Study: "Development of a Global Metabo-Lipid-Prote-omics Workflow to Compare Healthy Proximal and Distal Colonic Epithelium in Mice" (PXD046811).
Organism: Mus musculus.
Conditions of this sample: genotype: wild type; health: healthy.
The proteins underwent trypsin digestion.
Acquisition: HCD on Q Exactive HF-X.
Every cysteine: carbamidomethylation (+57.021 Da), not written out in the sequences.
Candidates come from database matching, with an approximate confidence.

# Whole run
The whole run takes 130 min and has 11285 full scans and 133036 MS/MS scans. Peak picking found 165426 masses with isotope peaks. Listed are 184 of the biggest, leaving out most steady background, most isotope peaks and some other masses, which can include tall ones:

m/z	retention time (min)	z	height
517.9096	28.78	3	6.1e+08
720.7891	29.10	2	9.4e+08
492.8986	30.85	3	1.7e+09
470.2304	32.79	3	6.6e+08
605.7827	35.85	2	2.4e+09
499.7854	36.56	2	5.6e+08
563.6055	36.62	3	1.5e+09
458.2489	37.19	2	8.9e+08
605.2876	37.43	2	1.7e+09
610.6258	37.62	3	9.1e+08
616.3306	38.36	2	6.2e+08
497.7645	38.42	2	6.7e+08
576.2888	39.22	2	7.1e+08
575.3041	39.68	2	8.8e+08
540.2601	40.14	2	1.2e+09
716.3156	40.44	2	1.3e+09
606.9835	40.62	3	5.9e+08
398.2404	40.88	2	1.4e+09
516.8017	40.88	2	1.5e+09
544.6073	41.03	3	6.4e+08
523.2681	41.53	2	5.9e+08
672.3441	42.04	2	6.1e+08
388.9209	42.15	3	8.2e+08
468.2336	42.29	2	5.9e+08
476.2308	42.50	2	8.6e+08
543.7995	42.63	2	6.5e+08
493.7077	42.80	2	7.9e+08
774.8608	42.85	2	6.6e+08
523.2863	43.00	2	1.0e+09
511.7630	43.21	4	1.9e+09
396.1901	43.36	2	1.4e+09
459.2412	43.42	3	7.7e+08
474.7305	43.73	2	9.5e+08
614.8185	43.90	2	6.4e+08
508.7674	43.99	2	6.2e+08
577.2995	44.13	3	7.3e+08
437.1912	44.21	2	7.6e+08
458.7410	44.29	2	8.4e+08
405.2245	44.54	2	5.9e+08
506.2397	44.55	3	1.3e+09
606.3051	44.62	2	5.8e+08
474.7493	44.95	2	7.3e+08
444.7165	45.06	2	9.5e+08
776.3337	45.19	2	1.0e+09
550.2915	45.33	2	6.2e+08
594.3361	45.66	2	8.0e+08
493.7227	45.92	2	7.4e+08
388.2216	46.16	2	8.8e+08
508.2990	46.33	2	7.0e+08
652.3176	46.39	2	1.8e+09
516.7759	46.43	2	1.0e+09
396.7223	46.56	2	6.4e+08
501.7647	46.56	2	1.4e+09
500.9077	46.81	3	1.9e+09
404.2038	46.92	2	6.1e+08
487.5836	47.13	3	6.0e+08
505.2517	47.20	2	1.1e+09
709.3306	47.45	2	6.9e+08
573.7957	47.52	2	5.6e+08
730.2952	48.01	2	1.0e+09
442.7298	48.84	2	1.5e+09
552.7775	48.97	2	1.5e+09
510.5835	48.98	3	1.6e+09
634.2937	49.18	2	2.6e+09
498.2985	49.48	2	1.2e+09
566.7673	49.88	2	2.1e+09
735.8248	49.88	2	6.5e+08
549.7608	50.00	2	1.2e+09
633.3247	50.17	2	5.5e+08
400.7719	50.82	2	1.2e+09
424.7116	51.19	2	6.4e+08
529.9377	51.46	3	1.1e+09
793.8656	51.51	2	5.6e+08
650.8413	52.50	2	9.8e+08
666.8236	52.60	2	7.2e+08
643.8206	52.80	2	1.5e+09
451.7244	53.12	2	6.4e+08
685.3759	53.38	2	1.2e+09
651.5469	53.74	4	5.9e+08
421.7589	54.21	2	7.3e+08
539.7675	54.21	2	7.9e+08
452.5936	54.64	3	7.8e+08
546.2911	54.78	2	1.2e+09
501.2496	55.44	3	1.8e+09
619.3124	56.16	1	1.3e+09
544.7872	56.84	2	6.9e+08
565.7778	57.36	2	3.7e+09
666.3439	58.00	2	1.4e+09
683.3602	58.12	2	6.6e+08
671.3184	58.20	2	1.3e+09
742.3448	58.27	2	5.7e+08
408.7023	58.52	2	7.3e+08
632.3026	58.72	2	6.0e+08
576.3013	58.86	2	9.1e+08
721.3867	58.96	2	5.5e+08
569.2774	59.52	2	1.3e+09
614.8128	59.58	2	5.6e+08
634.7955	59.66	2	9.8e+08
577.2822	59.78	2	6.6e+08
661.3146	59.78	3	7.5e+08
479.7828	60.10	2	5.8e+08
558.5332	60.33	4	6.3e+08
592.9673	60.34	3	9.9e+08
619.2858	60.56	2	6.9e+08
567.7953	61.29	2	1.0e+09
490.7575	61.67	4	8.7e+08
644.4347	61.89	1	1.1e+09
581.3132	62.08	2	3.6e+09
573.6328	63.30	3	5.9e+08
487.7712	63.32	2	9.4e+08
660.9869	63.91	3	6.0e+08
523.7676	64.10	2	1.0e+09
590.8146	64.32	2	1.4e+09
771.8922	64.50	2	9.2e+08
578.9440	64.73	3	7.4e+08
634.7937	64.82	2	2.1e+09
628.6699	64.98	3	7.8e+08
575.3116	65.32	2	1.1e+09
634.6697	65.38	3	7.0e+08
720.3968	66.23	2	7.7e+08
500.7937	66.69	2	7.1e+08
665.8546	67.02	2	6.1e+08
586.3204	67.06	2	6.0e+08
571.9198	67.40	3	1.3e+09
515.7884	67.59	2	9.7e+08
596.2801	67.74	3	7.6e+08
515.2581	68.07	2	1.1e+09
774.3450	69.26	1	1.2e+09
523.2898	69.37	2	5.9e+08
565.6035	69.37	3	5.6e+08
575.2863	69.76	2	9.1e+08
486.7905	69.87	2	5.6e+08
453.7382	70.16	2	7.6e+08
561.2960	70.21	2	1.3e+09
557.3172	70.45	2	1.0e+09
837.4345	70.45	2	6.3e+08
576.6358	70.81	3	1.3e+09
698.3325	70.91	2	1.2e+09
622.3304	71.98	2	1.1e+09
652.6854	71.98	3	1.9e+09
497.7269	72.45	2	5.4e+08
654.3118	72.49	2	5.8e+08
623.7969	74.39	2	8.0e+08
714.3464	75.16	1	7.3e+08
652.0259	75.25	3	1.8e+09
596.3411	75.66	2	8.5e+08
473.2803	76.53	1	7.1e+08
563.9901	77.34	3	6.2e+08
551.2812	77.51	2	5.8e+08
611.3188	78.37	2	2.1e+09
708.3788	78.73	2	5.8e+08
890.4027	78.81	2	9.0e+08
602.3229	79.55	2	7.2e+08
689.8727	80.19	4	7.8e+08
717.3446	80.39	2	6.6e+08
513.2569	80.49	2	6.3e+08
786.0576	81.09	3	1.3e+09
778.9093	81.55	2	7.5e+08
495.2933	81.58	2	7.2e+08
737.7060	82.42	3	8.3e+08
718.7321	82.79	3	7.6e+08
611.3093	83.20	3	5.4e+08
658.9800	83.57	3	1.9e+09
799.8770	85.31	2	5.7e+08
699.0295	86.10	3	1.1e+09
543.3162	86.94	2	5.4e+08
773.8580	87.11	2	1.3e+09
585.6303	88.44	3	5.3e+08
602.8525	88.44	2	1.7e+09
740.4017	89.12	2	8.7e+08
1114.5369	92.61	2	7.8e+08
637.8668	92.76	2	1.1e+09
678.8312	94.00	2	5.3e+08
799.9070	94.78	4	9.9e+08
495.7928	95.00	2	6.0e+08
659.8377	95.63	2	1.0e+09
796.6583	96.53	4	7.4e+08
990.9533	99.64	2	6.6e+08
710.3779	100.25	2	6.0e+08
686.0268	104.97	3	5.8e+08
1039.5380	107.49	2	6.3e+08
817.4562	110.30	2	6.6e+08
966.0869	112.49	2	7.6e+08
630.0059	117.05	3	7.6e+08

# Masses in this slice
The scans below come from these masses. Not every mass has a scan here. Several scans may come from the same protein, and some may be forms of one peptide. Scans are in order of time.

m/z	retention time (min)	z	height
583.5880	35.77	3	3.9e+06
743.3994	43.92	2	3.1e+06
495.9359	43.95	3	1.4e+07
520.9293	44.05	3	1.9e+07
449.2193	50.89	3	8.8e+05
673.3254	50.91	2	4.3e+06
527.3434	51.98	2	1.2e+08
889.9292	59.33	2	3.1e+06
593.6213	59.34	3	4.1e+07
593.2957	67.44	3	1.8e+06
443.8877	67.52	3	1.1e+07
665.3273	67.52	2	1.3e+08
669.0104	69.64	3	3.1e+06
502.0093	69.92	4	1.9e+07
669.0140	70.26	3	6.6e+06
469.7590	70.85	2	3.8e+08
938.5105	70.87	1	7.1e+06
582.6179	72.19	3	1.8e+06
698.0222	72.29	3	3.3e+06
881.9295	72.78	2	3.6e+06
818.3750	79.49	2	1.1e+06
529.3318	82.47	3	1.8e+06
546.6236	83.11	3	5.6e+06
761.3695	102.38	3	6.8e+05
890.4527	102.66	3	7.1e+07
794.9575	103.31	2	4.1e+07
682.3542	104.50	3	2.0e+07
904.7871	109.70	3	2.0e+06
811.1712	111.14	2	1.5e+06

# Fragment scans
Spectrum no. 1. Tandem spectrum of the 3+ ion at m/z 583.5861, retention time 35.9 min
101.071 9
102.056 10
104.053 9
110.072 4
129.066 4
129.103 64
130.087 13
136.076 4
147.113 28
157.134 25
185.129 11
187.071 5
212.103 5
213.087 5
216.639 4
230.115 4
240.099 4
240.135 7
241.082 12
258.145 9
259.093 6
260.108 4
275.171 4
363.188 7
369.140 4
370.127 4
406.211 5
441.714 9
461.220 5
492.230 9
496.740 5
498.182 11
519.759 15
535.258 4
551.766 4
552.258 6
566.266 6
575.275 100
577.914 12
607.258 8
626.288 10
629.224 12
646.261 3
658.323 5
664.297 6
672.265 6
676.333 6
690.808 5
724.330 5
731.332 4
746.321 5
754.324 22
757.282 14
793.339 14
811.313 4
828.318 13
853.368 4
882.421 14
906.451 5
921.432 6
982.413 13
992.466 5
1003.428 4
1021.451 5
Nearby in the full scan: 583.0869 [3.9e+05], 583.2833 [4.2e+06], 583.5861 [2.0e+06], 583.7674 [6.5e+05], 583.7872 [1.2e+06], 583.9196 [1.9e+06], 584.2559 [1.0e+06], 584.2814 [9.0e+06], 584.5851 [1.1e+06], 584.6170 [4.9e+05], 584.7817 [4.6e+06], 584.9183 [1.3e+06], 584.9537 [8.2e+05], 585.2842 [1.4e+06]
Annotated peaks:
101.071  a1
102.056  imm. E
104.053  imm. M
129.103  y1-H2O
130.087  y1-NH3
147.113  y1
230.115  a2
240.099  b2-H2O
241.082  b2-NH3
258.145  y2-NH3
275.171  y2
369.140  b3
370.127  int EE[Dehydrated]E
406.211  y3
461.220  y7^2
496.740  y8^2
498.182  b4
535.258  y4
551.766  y9-H2O^2
552.258  y9-NH3^2
577.914  precursor-NH3^3
626.288  y10^2
629.224  b5
664.297  y5
672.265  b11^2
690.808  y11^2
746.321  y12^2
757.282  b6
793.339  y6
828.318  b7
921.432  y7
992.466  y8
ID: QEE[Dehydrated]EMQAKEEEMQK
Posterior probability: 60%
Also possible: QEEE[Dehydrated]MQAKEEEMQK (30%)
Positional isomers that this scan does not fully resolve.

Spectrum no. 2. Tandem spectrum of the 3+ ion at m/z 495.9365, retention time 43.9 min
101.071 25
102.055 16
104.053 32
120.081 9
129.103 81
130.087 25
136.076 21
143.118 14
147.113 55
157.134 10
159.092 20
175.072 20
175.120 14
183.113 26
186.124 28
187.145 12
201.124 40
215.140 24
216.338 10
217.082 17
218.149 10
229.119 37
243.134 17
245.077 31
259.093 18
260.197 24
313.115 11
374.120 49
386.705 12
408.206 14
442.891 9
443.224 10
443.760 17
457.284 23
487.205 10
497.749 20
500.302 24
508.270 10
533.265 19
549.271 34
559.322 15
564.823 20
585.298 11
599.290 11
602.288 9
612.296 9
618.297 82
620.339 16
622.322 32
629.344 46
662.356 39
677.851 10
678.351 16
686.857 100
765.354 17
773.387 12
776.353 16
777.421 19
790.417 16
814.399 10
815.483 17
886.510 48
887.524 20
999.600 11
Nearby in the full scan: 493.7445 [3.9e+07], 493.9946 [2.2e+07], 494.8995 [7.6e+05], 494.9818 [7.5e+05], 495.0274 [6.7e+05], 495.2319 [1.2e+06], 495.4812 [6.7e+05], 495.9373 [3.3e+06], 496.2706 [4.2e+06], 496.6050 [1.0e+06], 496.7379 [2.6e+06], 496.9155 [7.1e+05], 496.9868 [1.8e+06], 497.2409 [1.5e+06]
Annotated peaks:
101.071  imm. Q
102.055  imm. E
129.103  y1-H2O
130.087  y1-NH3
147.113  y1
201.124  a2
229.119  b2
260.197  y2
374.120  int DEE
443.760  y8^2
487.205  b4
500.302  y9^2
559.322  y5
564.823  y10^2
620.339  y11-H2O^2
629.344  y11^2
677.851  y12-H2O^2
678.351  y12-NH3^2
686.857  y12^2
815.483  y7
886.510  y8
999.600  y9
ID: LDEEIAQKNNALK
Posterior probability: 99%
Also possible: none close

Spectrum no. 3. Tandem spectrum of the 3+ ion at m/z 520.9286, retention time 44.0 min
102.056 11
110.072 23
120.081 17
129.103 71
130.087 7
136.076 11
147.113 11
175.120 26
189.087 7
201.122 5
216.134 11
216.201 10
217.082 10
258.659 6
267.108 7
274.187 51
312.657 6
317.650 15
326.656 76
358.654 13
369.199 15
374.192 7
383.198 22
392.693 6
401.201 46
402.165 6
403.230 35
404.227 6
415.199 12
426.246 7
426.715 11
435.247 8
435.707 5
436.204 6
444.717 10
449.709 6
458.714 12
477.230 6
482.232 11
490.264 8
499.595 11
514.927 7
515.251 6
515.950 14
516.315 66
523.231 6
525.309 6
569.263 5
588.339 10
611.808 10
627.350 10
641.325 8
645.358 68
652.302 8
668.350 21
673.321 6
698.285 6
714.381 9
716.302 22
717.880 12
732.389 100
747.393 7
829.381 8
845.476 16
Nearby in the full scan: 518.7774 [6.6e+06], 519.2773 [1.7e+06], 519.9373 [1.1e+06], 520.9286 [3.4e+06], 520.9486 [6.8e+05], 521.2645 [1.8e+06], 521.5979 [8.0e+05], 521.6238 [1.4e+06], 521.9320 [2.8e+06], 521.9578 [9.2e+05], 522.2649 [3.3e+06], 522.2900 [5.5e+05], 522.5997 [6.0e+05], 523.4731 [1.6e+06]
Annotated peaks:
102.056  imm. E
110.072  imm. H
175.120  y1
189.087  int ES-CO
201.122  int IS
216.134  b2
217.082  int ES
258.659  y4^2
267.108  int HE
274.187  y2
358.654  b6^2
403.230  y3
415.199  b7^2
449.709  b8-H2O^2
458.714  b8^2
482.232  b4
499.595  precursor-CH4SO^3
514.927  precursor-H2O^3
515.251  precursor-NH3^3
516.315  y4
523.231  b9^2
569.263  b5
627.350  y5-H2O
641.325  y11-CH4SO^2
645.358  y5
652.302  b6-CH4SO
673.321  y11^2
698.285  b6-H2O
714.381  y6-H2O
716.302  b6
732.389  y6
829.381  b7
845.476  y7
ID: SKHESM[Oxidation]ISELEVR
Posterior probability: 98%
Also possible: none close

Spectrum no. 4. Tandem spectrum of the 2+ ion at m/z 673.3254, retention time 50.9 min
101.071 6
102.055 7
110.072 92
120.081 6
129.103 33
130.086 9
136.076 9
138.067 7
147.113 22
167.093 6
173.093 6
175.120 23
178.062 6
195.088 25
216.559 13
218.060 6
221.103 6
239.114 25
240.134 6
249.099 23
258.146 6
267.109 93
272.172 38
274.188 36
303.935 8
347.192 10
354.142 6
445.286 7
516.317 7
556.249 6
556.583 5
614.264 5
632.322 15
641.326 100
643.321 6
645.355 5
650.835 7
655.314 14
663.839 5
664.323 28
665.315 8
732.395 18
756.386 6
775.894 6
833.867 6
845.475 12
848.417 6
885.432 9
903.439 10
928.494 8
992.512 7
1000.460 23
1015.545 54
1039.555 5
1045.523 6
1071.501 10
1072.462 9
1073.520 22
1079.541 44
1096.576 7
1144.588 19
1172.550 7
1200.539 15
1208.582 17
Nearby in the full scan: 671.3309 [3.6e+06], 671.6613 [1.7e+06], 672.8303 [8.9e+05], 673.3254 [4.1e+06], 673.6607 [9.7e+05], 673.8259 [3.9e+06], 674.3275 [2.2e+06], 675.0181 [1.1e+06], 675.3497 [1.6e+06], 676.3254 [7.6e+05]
Relative to scan 3, this peptide measures about 215.13 Da lighter. Shared peaks include scan 3's y1, y2, y4, y5, y6 and y7. Shifted by that mass: scan 3's b4 to 267.109 (b2 here), b5 to 354.142 (b3 here), b7 to 614.264 (b5 here).
Annotated peaks:
102.055  imm. E
110.072  imm. H
175.120  y1
239.114  a2
249.099  b2-H2O
267.109  b2
274.188  y2
354.142  b3
516.317  y4
614.264  b5
641.326  precursor-CH4SO^2
645.355  y5
664.323  precursor-H2O^2
732.395  y6
845.475  y7
992.512  y8
1015.545  y9-CH4SO
1072.462  b9
1079.541  y9
1144.588  y10-CH4SO
1208.582  y10
ID: HESM[Oxidation]ISELEVR
Posterior probability: 99%
Also possible: none close
Likely interfering peptide: RLDEELEDAEK, 2+, precursor 673.83. Ions: y1 147.113, y3 347.192, b6 756.386, b7 885.432, b8 1000.460, b9 1071.501, b10 1200.539

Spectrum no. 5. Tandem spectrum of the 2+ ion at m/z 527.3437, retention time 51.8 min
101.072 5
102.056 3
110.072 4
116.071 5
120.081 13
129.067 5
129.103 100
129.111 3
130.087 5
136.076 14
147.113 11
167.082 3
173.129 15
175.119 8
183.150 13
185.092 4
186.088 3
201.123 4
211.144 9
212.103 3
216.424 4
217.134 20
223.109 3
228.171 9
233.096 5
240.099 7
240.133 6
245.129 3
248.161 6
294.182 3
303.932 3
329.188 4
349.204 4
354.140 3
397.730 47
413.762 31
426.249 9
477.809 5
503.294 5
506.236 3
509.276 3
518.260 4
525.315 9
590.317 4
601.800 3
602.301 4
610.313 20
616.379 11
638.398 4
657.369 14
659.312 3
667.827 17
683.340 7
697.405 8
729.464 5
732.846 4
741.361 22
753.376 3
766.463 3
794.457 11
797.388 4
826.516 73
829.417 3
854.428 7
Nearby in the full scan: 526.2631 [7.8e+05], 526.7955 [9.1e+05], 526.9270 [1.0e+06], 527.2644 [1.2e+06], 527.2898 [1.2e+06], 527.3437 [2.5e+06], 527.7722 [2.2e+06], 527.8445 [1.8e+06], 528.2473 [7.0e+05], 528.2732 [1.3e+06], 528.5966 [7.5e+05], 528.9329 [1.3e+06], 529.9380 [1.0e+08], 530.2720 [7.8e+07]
Annotated peaks:
101.072  imm. Q
175.119  y1
211.144  b2-NH3
228.171  b2
413.762  y7^2
477.809  y8^2
503.294  y4
616.379  y5
729.464  y6
826.516  y7
ID: VKPLLQVTR
Posterior probability: 99%
Also possible: none close

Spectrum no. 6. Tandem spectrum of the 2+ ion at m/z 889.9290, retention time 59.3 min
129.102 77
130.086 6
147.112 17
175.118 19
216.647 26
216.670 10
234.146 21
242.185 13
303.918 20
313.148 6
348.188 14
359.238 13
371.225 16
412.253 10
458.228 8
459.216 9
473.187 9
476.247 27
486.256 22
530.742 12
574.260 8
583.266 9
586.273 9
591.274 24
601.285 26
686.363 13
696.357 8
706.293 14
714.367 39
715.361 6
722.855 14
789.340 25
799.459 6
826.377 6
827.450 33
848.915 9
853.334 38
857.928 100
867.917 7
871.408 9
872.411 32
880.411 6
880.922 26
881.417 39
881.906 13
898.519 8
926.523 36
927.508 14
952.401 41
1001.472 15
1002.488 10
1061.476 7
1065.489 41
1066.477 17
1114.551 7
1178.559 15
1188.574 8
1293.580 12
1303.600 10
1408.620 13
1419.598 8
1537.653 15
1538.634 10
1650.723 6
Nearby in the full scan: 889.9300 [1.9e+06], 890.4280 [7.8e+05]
Annotated peaks:
129.102  y1-H2O
130.086  y1-NH3
147.112  y1
234.146  y2
242.185  b2
348.188  y3
371.225  b3
458.228  y4-H2O
459.216  y4-NH3
473.187  int LEDD
476.247  y4
486.256  b4
583.266  b5-H2O
586.273  b10-NH3^2
591.274  y5
601.285  b5
696.357  b6-H2O
706.293  y6
714.367  b6
789.340  y7-CH4SO
799.459  a7
827.450  b7
853.334  y7
857.928  precursor-CH4SO^2
880.922  precursor-H2O^2
881.417  precursor-NH3^2
898.519  a8
926.523  b8
952.401  y8
1065.489  y9
1178.559  y10
1188.574  b10
1293.580  y11
1303.600  b11
1408.620  y12
1537.653  y13
1650.723  y14
ID: KLEDDILVM[Oxidation]DDQNSK
Posterior probability: 99%
Also possible: none close

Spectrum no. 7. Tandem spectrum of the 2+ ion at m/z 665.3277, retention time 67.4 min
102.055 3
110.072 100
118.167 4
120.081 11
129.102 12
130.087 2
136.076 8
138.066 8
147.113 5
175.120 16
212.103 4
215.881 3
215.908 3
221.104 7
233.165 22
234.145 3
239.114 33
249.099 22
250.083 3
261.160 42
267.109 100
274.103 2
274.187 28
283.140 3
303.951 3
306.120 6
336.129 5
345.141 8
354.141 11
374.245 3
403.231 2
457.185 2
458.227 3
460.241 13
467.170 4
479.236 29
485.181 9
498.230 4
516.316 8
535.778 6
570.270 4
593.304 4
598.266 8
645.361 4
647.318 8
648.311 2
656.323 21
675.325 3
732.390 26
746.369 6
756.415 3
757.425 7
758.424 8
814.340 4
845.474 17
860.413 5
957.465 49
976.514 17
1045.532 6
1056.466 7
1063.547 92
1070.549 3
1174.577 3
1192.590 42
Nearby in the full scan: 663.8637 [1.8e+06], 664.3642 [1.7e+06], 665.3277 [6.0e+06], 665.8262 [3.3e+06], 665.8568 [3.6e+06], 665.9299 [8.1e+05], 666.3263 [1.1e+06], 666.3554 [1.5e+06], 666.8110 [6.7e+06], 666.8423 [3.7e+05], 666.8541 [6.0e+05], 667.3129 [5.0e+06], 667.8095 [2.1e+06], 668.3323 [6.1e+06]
Against scan 4, the neutral mass is about 16.00 Da lighter. The peaks in common include scan 4's b2, b3, y1, y2, y4, y5, y6 and y7. Moved by the same mass: scan 4's b5 to 598.266, b9 to 1056.466, y8 to 976.514, y9 to 1063.547, y10 to 1192.590.
Annotated peaks:
102.055  imm. E
110.072  imm. H
175.120  y1
239.114  a2
249.099  b2-H2O
267.109  b2
274.187  y2
336.129  b3-H2O
354.141  b3
403.231  y3
457.185  a4
467.170  b4-H2O
485.181  b4
516.316  y4
570.270  a5
598.266  b5
645.361  y5
656.323  precursor-H2O^2
732.390  y6
814.340  b7
845.474  y7
976.514  y8
1045.532  y9-H2O
1056.466  b9
1063.547  y9
1174.577  y10-H2O
1192.590  y10
ID: HESMISELEVR
Posterior probability: 99%
Also possible: none close
Likely interfering peptide: FLIPNASQPESK, 2+, precursor 665.86. Ions: y1 147.113, y2 234.145, b2 261.160, b3 374.245, y4 460.241, y7 746.369, y8 860.413, y9 957.465, y10 1070.549

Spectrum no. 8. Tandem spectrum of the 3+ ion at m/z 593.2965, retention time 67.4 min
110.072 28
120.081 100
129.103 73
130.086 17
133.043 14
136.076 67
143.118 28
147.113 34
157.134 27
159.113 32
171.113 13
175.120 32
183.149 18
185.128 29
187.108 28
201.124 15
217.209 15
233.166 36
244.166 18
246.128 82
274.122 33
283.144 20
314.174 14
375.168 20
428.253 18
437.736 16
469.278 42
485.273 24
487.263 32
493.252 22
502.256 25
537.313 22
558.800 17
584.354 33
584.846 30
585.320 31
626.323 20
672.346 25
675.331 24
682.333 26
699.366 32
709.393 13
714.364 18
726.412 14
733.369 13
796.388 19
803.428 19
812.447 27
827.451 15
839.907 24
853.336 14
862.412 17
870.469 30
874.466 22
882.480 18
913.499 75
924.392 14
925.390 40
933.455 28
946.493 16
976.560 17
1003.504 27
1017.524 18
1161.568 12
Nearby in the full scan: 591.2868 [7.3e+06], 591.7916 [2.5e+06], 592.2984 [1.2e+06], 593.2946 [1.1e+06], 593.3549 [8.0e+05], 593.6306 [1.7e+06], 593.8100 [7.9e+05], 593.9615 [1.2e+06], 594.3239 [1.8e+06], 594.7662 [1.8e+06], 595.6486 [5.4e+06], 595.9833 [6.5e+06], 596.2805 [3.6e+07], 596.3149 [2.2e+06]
Annotated peaks:
129.103  y1-H2O
130.086  y1-NH3
147.113  y1
159.113  a2
187.108  b2
201.124  y2-NH3
682.333  y12^2
733.369  y6
796.388  y14^2
839.907  y15^2
862.412  y7
933.455  y8
1161.568  y10
ID: VSDLTTN[Deamidated]LAEEEEKAK
Posterior probability: 95%
Also possible: none close

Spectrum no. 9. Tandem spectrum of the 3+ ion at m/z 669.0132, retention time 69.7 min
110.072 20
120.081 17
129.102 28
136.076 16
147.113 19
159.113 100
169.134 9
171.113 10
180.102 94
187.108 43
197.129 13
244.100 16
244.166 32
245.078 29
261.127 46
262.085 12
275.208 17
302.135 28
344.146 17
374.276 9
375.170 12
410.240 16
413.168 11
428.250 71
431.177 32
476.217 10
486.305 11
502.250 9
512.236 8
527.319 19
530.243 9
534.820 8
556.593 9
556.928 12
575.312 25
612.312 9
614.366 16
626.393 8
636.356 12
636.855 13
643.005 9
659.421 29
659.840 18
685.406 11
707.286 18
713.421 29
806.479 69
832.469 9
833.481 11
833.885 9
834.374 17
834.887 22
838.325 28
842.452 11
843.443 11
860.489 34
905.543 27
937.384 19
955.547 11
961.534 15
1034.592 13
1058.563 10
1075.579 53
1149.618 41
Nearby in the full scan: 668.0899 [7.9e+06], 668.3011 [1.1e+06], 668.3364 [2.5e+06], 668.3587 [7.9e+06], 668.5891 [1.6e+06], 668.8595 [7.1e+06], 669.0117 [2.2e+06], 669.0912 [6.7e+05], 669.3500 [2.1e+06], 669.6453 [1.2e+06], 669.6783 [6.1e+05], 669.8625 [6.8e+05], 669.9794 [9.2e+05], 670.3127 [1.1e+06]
Annotated peaks:
129.102  y1-H2O
147.113  y1
534.820  b9^2
707.286  y6
838.325  y7
937.384  y8
955.547  b8
ID: IKKLEDDILVMDDQN[Deamidated]SK
Posterior probability: 50%
Also possible: IKKLEDDILVMDDQ[Deamidated]NSK (35%)
Positional isomers that this scan does not fully resolve.

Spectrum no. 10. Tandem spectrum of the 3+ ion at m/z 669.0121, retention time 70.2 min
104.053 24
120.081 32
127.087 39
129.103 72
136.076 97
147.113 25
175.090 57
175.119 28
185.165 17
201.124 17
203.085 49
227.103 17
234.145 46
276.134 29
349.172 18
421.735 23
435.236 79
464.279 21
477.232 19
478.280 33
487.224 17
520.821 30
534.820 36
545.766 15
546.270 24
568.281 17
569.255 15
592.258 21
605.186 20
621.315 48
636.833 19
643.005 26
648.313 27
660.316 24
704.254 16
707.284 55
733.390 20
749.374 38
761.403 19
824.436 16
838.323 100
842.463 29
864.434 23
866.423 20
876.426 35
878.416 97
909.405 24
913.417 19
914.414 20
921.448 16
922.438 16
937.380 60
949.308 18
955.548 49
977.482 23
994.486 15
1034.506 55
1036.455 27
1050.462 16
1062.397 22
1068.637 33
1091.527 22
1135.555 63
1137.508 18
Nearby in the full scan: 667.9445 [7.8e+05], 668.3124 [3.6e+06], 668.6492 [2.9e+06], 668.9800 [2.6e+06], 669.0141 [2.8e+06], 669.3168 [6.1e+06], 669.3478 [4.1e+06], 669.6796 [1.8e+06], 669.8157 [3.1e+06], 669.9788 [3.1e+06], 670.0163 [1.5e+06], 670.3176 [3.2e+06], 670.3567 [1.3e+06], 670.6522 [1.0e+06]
Annotated peaks:
104.053  imm. M
129.103  y1-H2O
147.113  y1
175.090  y3^2
234.145  y2
349.172  y3
421.735  b7^2
477.232  y4
478.280  b8^2
534.820  b9^2
592.258  y5
707.284  y6
838.323  y7
842.463  b7
921.448  b16-NH3^2
955.548  b8
1068.637  b9
ID: IKKLEDDILVMDDQN[Deamidated]SK
Posterior probability: 98%
Also possible: none close

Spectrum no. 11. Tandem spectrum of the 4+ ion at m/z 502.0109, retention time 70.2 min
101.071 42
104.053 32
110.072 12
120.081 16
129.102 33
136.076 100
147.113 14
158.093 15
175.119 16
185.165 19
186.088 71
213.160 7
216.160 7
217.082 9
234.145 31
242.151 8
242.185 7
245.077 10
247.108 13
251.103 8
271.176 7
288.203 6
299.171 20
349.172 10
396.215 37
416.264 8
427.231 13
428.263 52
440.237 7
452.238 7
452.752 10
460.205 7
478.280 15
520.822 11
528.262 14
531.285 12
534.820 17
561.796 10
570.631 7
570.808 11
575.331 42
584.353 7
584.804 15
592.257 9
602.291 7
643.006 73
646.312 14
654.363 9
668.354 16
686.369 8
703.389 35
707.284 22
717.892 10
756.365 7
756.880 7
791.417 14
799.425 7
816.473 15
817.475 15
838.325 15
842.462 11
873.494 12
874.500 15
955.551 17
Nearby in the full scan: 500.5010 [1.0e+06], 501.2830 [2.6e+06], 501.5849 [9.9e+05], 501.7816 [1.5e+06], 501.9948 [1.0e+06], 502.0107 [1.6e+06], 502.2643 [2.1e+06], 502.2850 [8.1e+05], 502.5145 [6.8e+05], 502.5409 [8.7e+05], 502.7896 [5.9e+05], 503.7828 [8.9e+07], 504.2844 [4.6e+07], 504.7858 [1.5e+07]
Same neutral mass as scan 10, at another charge and at about the same time. The peaks in common include scan 10's b8^2, b9^2, y1, y2, y3, y5, y6 and y7.
Annotated peaks:
101.071  imm. Q
104.053  imm. M
129.102  y1-H2O
147.113  y1
234.145  y2
242.185  b2
349.172  y3
460.205  y4-NH3
478.280  b8^2
534.820  b9^2
584.353  b10^2
592.257  y5
707.284  y6
838.325  y7
842.462  b7
955.551  b8
ID: IKKLEDDILVMDDQN[Deamidated]SK
Posterior probability: 98%
Also possible: none close

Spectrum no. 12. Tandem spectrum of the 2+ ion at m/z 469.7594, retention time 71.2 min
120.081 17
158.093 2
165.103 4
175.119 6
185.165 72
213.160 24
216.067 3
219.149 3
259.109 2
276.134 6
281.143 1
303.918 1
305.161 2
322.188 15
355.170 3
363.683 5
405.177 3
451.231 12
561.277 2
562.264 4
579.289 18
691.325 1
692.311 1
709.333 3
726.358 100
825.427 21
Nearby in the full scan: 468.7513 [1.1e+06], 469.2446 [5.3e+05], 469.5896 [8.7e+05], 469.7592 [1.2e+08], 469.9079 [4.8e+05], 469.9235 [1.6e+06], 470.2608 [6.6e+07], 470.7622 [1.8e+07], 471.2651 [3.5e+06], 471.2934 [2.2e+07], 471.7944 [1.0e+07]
Annotated peaks:
120.081  imm. F
158.093  y1-NH3
175.119  y1
185.165  a2
213.160  b2
276.134  int FQ
281.143  y4-H2O^2
305.161  y2-NH3
322.188  y2
355.170  y5-NH3^2
363.683  y5^2
405.177  int FQE
451.231  y3
561.277  y4-H2O
562.264  y4-NH3
579.289  y4
709.333  y5-NH3
726.358  y5
825.427  y6
ID: IVFQEFR
Posterior probability: 99%
Also possible: none close

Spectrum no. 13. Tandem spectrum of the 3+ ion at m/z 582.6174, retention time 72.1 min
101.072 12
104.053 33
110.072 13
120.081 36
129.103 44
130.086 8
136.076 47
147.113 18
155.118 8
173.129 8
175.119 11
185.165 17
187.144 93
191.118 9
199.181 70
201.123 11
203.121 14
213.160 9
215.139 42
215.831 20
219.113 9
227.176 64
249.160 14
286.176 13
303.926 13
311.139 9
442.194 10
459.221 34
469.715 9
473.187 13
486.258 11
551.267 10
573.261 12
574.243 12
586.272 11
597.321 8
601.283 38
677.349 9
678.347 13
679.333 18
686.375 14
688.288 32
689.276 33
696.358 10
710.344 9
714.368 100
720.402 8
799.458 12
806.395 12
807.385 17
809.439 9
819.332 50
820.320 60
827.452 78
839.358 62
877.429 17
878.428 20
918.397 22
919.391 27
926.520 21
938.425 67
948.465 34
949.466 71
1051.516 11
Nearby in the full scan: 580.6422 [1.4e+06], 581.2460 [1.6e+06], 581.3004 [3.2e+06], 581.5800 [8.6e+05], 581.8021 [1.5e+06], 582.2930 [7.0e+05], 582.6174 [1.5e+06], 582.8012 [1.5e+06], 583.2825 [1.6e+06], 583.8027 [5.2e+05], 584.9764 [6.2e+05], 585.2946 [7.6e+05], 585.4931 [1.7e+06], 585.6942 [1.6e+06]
Annotated peaks:
101.072  imm. Q
104.053  imm. M
129.103  y1-H2O
130.086  y1-NH3
147.113  y1
442.194  y4-NH3
459.221  y4
473.187  int LEDD
486.258  b4
574.243  y5
601.283  b5
686.375  a6
689.276  y6
696.358  b6-H2O
714.368  b6
799.458  a7
809.439  b7-H2O
820.320  y7
827.452  b7
919.391  y8
926.520  b8
ID: KLEDDILVMDDQN[Ammonia-loss]SK
Posterior probability: 45%
Also possible: KLEDDILVMDDQ[Ammonia-loss]NSK (30%)
Positional isomers that this scan does not fully resolve.

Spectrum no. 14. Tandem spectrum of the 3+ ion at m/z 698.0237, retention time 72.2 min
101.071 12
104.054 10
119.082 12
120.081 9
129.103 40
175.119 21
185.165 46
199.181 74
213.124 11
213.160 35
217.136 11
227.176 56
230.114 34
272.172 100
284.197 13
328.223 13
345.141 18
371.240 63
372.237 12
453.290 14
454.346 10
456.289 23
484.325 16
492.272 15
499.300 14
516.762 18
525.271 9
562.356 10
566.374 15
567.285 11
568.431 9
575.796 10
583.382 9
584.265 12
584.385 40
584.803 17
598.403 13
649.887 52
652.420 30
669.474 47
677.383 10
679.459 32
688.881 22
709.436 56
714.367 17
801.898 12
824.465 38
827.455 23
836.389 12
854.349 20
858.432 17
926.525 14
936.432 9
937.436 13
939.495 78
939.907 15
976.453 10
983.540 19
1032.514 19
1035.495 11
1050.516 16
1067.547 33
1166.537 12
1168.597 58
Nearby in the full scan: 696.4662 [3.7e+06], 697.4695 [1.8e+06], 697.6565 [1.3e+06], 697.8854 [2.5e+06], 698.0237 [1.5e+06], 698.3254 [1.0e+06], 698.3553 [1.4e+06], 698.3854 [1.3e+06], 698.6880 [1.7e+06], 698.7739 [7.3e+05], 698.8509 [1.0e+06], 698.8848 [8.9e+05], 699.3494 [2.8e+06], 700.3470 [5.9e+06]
Against scan 6, the neutral mass is about 313.21 Da heavier. Recurring here: that scan's b6, b7 and b8. Shifted by that mass: scan 6's y7 to 1166.537 (y10 here).
Annotated peaks:
101.071  imm. Q
104.054  imm. M
129.103  y1-H2O
562.356  y5
677.383  y6
714.367  b6
827.455  b7
926.525  b8
1035.495  y9
1166.537  y10
ID: KLEDDILVMDDQN[Deamidated]SKLSK
Posterior probability: 75%
Also possible: none close

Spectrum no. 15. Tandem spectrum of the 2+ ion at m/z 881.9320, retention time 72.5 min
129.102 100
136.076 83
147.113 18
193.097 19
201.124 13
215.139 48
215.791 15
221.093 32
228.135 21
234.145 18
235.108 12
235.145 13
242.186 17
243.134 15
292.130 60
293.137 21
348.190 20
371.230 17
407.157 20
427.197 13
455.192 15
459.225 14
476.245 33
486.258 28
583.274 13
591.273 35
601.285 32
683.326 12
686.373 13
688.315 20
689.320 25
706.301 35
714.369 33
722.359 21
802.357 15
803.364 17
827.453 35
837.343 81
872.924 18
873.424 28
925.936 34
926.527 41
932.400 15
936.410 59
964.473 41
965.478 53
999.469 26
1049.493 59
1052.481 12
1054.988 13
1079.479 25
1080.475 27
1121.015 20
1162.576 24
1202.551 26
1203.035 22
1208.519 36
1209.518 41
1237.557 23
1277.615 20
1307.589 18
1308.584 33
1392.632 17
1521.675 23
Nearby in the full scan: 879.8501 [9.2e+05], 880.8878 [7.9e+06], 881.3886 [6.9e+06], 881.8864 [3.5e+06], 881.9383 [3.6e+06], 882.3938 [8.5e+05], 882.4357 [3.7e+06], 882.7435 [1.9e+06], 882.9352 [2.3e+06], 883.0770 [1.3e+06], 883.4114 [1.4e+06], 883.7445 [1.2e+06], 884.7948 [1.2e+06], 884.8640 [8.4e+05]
Against scan 6, the neutral mass is about 15.99 Da lighter. Shared peaks include scan 6's b7, b8, y1, y2, y3, y4, y5 and y6. Shifted by that mass: scan 6's y7 to 837.343, y8 to 936.410, y9 to 1049.493, y10 to 1162.576, y11 to 1277.615.
Annotated peaks:
129.102  y1-H2O
147.113  y1
215.139  int LE-CO
234.145  y2
242.186  b2
243.134  int LE
348.190  y3
371.230  b3
459.225  y4-NH3
476.245  y4
486.258  b4
583.274  b5-H2O
591.273  y5
601.285  b5
686.373  a6
706.301  y6
714.369  b6
827.453  b7
837.343  y7
872.924  precursor-H2O^2
873.424  precursor-NH3^2
926.527  b8
936.410  y8
1049.493  y9
1162.576  y10
1277.615  y11
1392.632  y12
1521.675  y13
ID: KLEDDILVMDDQNSK
Posterior probability: 99%
Also possible: none close

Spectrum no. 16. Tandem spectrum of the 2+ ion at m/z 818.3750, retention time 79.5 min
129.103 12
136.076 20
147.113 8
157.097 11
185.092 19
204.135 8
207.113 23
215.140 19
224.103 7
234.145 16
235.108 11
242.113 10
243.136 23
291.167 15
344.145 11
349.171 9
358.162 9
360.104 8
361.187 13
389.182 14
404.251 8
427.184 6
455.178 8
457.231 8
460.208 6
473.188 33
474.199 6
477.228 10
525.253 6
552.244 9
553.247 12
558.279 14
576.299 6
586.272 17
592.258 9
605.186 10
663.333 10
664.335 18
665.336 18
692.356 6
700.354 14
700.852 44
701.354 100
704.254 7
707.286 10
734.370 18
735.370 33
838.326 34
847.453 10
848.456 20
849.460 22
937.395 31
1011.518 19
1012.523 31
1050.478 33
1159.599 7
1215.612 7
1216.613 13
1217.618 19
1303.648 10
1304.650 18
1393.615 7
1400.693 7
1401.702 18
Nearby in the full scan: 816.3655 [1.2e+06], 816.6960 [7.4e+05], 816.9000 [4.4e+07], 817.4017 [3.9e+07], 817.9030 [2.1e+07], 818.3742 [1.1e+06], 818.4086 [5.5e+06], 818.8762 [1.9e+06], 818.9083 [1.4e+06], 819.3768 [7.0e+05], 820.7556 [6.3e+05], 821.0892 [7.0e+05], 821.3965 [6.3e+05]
Against scan 10, this peptide measures about 369.28 Da lighter. Recurring here: that scan's y1, y2, y3, y4, y5, y6 and y7. Shifted by that mass: that scan's b7 to 473.188 (b4 here), b8 to 586.272 (b5 here).
Annotated peaks:
129.103  y1-H2O
147.113  y1
215.140  a2
234.145  y2
243.136  b2
344.145  int DDI
349.171  y3
358.162  b3
360.104  int EDD
455.178  b4-H2O
457.231  int DDIL
460.208  y4-NH3
473.188  b4
477.228  y4
558.279  a5
586.272  b5
592.258  y5
707.286  y6
838.326  y7
937.395  y8
1050.478  y9
1393.615  y12
ID: LEDDILVMDDQN[Deamidated]SK
Posterior probability: 99%
Also possible: none close

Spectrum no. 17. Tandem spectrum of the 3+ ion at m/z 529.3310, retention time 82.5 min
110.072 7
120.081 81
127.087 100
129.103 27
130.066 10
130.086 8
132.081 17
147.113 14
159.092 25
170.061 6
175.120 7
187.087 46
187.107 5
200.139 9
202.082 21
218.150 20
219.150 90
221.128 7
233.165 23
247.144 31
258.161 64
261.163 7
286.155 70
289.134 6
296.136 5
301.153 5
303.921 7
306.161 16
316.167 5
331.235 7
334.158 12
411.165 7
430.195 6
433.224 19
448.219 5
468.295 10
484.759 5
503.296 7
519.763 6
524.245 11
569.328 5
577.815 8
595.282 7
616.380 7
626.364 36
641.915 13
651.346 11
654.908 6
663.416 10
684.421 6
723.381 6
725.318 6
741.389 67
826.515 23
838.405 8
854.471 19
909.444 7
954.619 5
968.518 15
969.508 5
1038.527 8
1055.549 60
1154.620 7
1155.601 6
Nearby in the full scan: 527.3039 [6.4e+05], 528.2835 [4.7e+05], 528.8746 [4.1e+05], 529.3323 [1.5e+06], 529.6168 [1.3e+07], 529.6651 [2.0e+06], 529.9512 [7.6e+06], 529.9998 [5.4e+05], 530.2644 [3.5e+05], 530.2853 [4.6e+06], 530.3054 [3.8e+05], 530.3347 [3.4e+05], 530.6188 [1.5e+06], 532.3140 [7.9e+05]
Annotated peaks:
120.081  imm. F
175.120  y1
233.165  a2
258.161  y2-H2O
261.163  b2
503.296  y4
616.380  y5
654.908  y11-NH3^2
663.416  y11^2
826.515  y7
954.619  y8
ID: LFTK[Carbamyl]VKPLLQVTR
Posterior probability: 25%
Also possible: [Carbamyl]-LFTKVKPLLQVTR (20%); LFTKVK[Carbamyl]PLLQVTR (5%)
Positional isomers that this scan does not fully resolve.

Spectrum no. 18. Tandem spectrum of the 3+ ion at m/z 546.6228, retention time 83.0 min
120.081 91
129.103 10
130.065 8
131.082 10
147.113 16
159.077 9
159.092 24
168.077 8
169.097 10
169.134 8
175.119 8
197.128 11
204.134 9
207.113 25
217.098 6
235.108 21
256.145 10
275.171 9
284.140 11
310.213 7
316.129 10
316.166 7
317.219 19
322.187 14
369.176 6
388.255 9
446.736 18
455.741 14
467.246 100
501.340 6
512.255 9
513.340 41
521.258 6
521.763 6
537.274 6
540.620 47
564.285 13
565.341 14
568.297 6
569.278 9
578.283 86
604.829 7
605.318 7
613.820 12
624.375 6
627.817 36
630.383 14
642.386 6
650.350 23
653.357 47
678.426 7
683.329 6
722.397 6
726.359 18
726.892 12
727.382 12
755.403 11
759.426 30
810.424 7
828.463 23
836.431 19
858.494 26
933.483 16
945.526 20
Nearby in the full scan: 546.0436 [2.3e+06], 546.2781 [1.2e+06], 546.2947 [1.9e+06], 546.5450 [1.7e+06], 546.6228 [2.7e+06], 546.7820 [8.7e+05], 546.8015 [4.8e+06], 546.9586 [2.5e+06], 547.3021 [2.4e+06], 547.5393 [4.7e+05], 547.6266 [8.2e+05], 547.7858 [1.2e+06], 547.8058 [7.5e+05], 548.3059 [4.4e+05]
Compared with scan 12, the neutral mass is about 699.34 Da heavier. Shared peaks include scan 12's y1, y2 and y5.
Annotated peaks:
120.081  imm. F
168.077  b2-H2O
175.119  y1
316.129  b3-NH3
322.187  y2
540.620  precursor-H2O^3
604.829  y9^2
653.357  y10^2
683.329  b6-NH3
726.359  y5
726.892  y11^2
755.403  y12^2
ID: QGFPNRIVFQEFR
Posterior probability: 99%
Also possible: none close
Likely interfering peptide: FSVEEIIQK, 2+, precursor 546.80. Ions: y1 147.113, b2 235.108, y2 275.171, y3 388.255, y4 501.340, y5 630.383, y6 759.426, y7 858.494, y8 945.526

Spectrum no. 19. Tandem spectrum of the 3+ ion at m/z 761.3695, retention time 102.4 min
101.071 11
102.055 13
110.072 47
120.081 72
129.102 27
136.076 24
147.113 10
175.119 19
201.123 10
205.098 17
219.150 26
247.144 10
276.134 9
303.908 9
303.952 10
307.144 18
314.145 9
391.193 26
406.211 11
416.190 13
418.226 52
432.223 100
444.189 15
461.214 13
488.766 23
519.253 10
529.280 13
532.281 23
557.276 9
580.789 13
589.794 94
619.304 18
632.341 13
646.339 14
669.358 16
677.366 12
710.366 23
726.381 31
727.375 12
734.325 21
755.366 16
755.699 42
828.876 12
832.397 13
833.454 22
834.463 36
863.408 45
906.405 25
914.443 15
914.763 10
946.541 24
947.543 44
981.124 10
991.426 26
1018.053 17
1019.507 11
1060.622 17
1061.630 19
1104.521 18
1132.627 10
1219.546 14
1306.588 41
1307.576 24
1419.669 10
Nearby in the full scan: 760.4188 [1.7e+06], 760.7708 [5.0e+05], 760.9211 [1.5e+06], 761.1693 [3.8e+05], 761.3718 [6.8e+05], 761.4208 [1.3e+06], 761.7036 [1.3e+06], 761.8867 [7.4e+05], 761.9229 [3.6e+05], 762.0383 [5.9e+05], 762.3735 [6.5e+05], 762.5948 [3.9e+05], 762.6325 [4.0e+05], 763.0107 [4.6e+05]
Annotated peaks:
101.071  imm. Q
102.055  imm. E
110.072  imm. H
175.119  y1
201.123  int IS
391.193  y3
432.223  b7^2
488.766  b8^2
532.281  b9^2
580.789  b10-H2O^2
589.794  b10^2
619.304  y5
646.339  b11^2
669.358  b5
710.366  b12^2
726.381  b6
734.325  y6
755.366  precursor-H2O^3
755.699  precursor-NH3^3
832.397  b14^2
991.426  y8
1104.521  y9
1219.546  y10
1306.588  y11
1419.669  y12
ID: [Formyl]-IRELEGHISDLQEDLDSER
Posterior probability: 35%
Also possible: none close

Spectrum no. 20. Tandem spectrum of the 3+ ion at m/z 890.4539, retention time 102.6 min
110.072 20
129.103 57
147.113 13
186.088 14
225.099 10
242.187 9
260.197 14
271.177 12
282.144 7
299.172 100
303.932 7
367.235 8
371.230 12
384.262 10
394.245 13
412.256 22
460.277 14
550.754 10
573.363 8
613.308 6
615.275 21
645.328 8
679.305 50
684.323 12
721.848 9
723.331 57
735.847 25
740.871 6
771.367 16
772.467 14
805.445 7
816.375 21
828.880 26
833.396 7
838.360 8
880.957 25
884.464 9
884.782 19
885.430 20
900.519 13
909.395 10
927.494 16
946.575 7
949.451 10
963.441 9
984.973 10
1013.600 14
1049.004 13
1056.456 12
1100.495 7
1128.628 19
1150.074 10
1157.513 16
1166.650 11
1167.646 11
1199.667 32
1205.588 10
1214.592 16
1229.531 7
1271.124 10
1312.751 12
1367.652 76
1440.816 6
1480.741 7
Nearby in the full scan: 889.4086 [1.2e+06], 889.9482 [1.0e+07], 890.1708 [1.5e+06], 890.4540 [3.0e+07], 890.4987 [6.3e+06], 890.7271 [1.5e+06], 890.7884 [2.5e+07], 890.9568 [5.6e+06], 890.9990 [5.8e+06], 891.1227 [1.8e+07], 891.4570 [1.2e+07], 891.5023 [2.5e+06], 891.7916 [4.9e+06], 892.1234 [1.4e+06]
Annotated peaks:
110.072  imm. H
129.103  y1-H2O
147.113  y1
242.187  b2
260.197  y2
371.230  b3
460.277  y4
550.754  b10^2
573.363  y5
615.275  b11^2
679.305  b12^2
684.323  b7-NH3
735.847  b13^2
771.367  b14^2
816.375  b8
828.880  b15^2
884.782  precursor-NH3^3
885.430  b16^2
900.519  y8
927.494  y16^2
949.451  b17^2
963.441  b9
984.973  b18^2
1013.600  y9
1049.004  b19^2
1100.495  b10
1128.628  y10
1150.074  y21^2
1199.667  y11
1205.588  b22^2
1214.592  y22^2
1271.124  y23^2
1312.751  y12
1440.816  y13
ID: KLEGDASDFHEQIADLQAQIAELK
Posterior probability: 99%
Also possible: none close
Likely interfering peptide: QGLLPLTFADPSDYNK, 2+, precursor 889.95. Ions: b2 186.088, b3 299.172, b4 412.256, y6 723.331, y7 838.360, y8 909.395, y10 1157.513, y12 1367.652, y13 1480.741

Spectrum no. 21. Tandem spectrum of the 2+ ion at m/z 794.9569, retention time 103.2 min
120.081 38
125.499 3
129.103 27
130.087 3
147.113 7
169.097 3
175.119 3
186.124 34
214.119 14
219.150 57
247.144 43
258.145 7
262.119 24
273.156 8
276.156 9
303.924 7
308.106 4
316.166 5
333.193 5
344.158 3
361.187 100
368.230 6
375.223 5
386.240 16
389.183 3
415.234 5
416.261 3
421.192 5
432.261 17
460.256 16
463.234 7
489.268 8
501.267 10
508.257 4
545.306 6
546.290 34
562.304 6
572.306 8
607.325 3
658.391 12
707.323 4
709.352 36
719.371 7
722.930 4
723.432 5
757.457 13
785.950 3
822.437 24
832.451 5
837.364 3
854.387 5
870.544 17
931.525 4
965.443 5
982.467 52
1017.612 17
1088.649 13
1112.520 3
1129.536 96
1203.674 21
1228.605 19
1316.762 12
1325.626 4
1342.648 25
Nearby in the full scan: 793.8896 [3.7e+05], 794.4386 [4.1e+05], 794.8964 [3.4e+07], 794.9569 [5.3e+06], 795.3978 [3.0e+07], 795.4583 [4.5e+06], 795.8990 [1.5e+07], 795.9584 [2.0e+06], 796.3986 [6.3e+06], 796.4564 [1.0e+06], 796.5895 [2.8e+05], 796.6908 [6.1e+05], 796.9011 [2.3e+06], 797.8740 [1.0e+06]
Annotated peaks:
120.081  imm. F
175.119  y1
273.156  b3
368.230  b4-H2O
386.240  b4
416.261  y3
501.267  b5
545.306  y4
572.306  b6
658.391  y5
719.371  b7
722.930  y12^2
723.432  y12^2 13C
757.457  y6
785.950  precursor-H2O^2
832.451  b8
870.544  y7
931.525  b9
1017.612  y8
1088.649  y9
1203.674  y10
1316.762  y11
ID: SGKLDAFLVLEQLR
Posterior probability: 99%
Also possible: none close
Likely interfering peptide: VFNVFCLYGNVEK, 2+, precursor 794.90. Ions: y1 147.113, b2 247.144, y2 276.156, b3 361.187, y3 375.223, b4 460.256, y4 489.268, y5 546.290, b5 607.325, y6 709.352, y7 822.437, y8 982.467, y9 1129.536, y10 1228.605, y11 1342.648

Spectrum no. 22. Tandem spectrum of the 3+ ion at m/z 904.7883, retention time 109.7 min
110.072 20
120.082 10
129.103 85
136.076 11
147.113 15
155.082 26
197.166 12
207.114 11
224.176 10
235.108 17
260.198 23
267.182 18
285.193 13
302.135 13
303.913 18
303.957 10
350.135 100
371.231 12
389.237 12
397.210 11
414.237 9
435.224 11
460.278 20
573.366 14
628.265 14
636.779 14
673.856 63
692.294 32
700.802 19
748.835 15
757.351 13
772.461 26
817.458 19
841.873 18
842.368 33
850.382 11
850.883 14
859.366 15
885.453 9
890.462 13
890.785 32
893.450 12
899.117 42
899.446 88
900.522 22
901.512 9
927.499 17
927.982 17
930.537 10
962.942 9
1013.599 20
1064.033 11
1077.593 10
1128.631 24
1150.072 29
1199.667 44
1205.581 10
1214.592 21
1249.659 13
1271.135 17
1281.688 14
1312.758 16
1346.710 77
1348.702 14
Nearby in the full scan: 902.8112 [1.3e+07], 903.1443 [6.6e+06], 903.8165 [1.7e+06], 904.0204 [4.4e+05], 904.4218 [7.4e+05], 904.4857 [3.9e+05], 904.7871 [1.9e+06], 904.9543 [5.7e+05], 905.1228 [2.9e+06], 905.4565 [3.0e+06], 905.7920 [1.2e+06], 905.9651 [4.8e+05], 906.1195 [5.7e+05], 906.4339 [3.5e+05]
Annotated peaks:
110.072  imm. H
120.082  imm. F
129.103  y1-H2O
147.113  y1
260.198  y2
267.182  b2-H2O
285.193  b2
350.135  int SDF
371.231  y3-H2O
389.237  y3
397.210  b3-NH3
414.237  b3
460.278  y4
573.366  y5
628.265  b11-NH3^2
636.779  b11^2
692.294  b12-NH3^2
700.802  b12^2
748.835  b13-NH3^2
757.351  b13^2
772.461  y7
841.873  b15-NH3^2
842.368  b8-NH3
850.382  b15^2
850.883  b15^2 13C
899.117  precursor-NH3^3
899.446  precursor-NH3^3 13C
900.522  y8
927.499  y16^2
1013.599  y9
1064.033  y19^2
1128.631  y10
1150.072  y21^2
1199.667  y11
1205.581  y22-H2O^2
1214.592  y22^2
1271.135  y23^2
1312.758  y12
ID: K[Carbamyl]LEGDASDFHEQIADLQAQIAELK
Posterior probability: 45%
Also possible: [Carbamyl]-KLEGDASDFHEQIADLQAQIAELK (40%)
Positional isomers that this scan does not fully resolve.

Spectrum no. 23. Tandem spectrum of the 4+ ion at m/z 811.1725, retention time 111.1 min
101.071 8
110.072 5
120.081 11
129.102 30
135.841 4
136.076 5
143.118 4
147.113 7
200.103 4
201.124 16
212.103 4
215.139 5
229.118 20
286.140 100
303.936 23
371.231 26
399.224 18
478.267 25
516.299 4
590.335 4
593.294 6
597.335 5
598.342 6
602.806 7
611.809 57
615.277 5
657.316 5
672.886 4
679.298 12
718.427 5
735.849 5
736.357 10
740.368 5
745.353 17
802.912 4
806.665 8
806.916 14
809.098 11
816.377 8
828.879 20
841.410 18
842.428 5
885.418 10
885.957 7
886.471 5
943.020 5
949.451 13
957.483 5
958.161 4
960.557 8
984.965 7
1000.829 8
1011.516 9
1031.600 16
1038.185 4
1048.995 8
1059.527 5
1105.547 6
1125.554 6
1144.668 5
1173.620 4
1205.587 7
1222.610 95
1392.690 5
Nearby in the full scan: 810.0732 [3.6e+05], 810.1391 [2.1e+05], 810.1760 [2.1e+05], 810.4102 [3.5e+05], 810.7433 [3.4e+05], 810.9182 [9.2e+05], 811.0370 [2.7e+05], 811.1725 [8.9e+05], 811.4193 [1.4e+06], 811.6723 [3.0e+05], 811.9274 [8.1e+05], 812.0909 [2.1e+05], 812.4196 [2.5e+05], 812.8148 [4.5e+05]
Annotated peaks:
101.071  imm. Q
110.072  imm. H
120.081  imm. F
129.102  y1-H2O
147.113  y1
201.124  y2-NH3
371.231  b3
516.299  y9^2
590.335  y5
615.277  b11^2
679.298  b12^2
718.427  y6
735.849  b13^2
736.357  b13^2 13C
806.665  precursor-NH3^4
806.916  precursor-NH3^4 13C
809.098  y21^3
816.377  b8
828.879  b15^2
885.418  b16^2
949.451  b17^2
957.483  y26^3
960.557  y8
984.965  b18^2
1031.600  y9
1038.185  y28^3
1048.995  b19^2
1105.547  b20^2
1144.668  y10
1205.587  b22^2
ID: KLEGDASDFHEQIADLQAQIAELKMQLAK as its M+1 isotope
Posterior probability: 98%
Also possible: none close

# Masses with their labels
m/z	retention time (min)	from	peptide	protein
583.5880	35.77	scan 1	QEE[Dehydrated]EMQAKEEEMQK (site uncertain)	Myh11
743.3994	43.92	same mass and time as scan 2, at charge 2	LDEEIAQKNNALK	Myh11
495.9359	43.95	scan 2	LDEEIAQKNNALK	Myh11
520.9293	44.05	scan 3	SKHESM[Oxidation]ISELEVR	Myh11
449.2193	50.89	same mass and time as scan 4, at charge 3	HESM[Oxidation]ISELEVR	Myh11
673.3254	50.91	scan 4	HESM[Oxidation]ISELEVR	Myh11
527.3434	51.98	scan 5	VKPLLQVTR	Myh11 (or a close relative)
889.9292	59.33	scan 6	KLEDDILVM[Oxidation]DDQNSK	Myh11
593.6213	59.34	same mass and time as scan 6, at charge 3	KLEDDILVM[Oxidation]DDQNSK	Myh11
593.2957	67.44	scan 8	VSDLTTN[Deamidated]LAEEEEKAK	Myh11
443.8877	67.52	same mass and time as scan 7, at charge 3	HESMISELEVR	Myh11
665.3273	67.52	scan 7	HESMISELEVR	Myh11
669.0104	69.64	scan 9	IKKLEDDILVMDDQN[Deamidated]SK (site uncertain)	Myh11
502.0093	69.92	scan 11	IKKLEDDILVMDDQN[Deamidated]SK	Myh11
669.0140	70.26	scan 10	IKKLEDDILVMDDQN[Deamidated]SK	Myh11
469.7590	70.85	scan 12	IVFQEFR	Myh11 (or a close relative)
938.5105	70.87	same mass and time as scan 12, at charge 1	IVFQEFR	Myh11 (or a close relative)
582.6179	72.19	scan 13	KLEDDILVMDDQN[Ammonia-loss]SK (only a guess)	Myh11, if the peptide is right
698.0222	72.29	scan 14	KLEDDILVMDDQN[Deamidated]SKLSK (uncertain)	Myh11, if the peptide is right
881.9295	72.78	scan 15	KLEDDILVMDDQNSK	Myh11
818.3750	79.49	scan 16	LEDDILVMDDQN[Deamidated]SK	Myh11
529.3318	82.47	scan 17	LFTK[Carbamyl]VKPLLQVTR (only a guess)	Myh11, if the peptide is right
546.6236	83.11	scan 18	QGFPNRIVFQEFR	Myh11 (or a close relative)
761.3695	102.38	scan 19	[Formyl]-IRELEGHISDLQEDLDSER (only a guess)	Myh11, if the peptide is right
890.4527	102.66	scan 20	KLEGDASDFHEQIADLQAQIAELK	Myh11
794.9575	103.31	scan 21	SGKLDAFLVLEQLR	Myh11
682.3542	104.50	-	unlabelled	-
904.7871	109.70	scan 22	K[Carbamyl]LEGDASDFHEQIADLQAQIAELK (site uncertain)	Myh11
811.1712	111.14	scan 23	KLEGDASDFHEQIADLQAQIAELKMQLAK as its M+1 isotope	Myh11

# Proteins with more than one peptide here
- Scans 1, 2, 3, 4, 5, 6, 7, 8, 9, 10, 11, 12, 15, 16, 18, 20, 21, 22 and 23: 14 peptides of Myosin-11 (Myh11, O08638). These scans cover residues 687-700, 713-725, 841-863, 980-996, 1008-1023, 1030-1042, 1059-1087 and 1099-1111 of its 1972 residues. 3 of the peptides could also come from a close relative. Scans 13, 14, 17 and 19 may belong here too.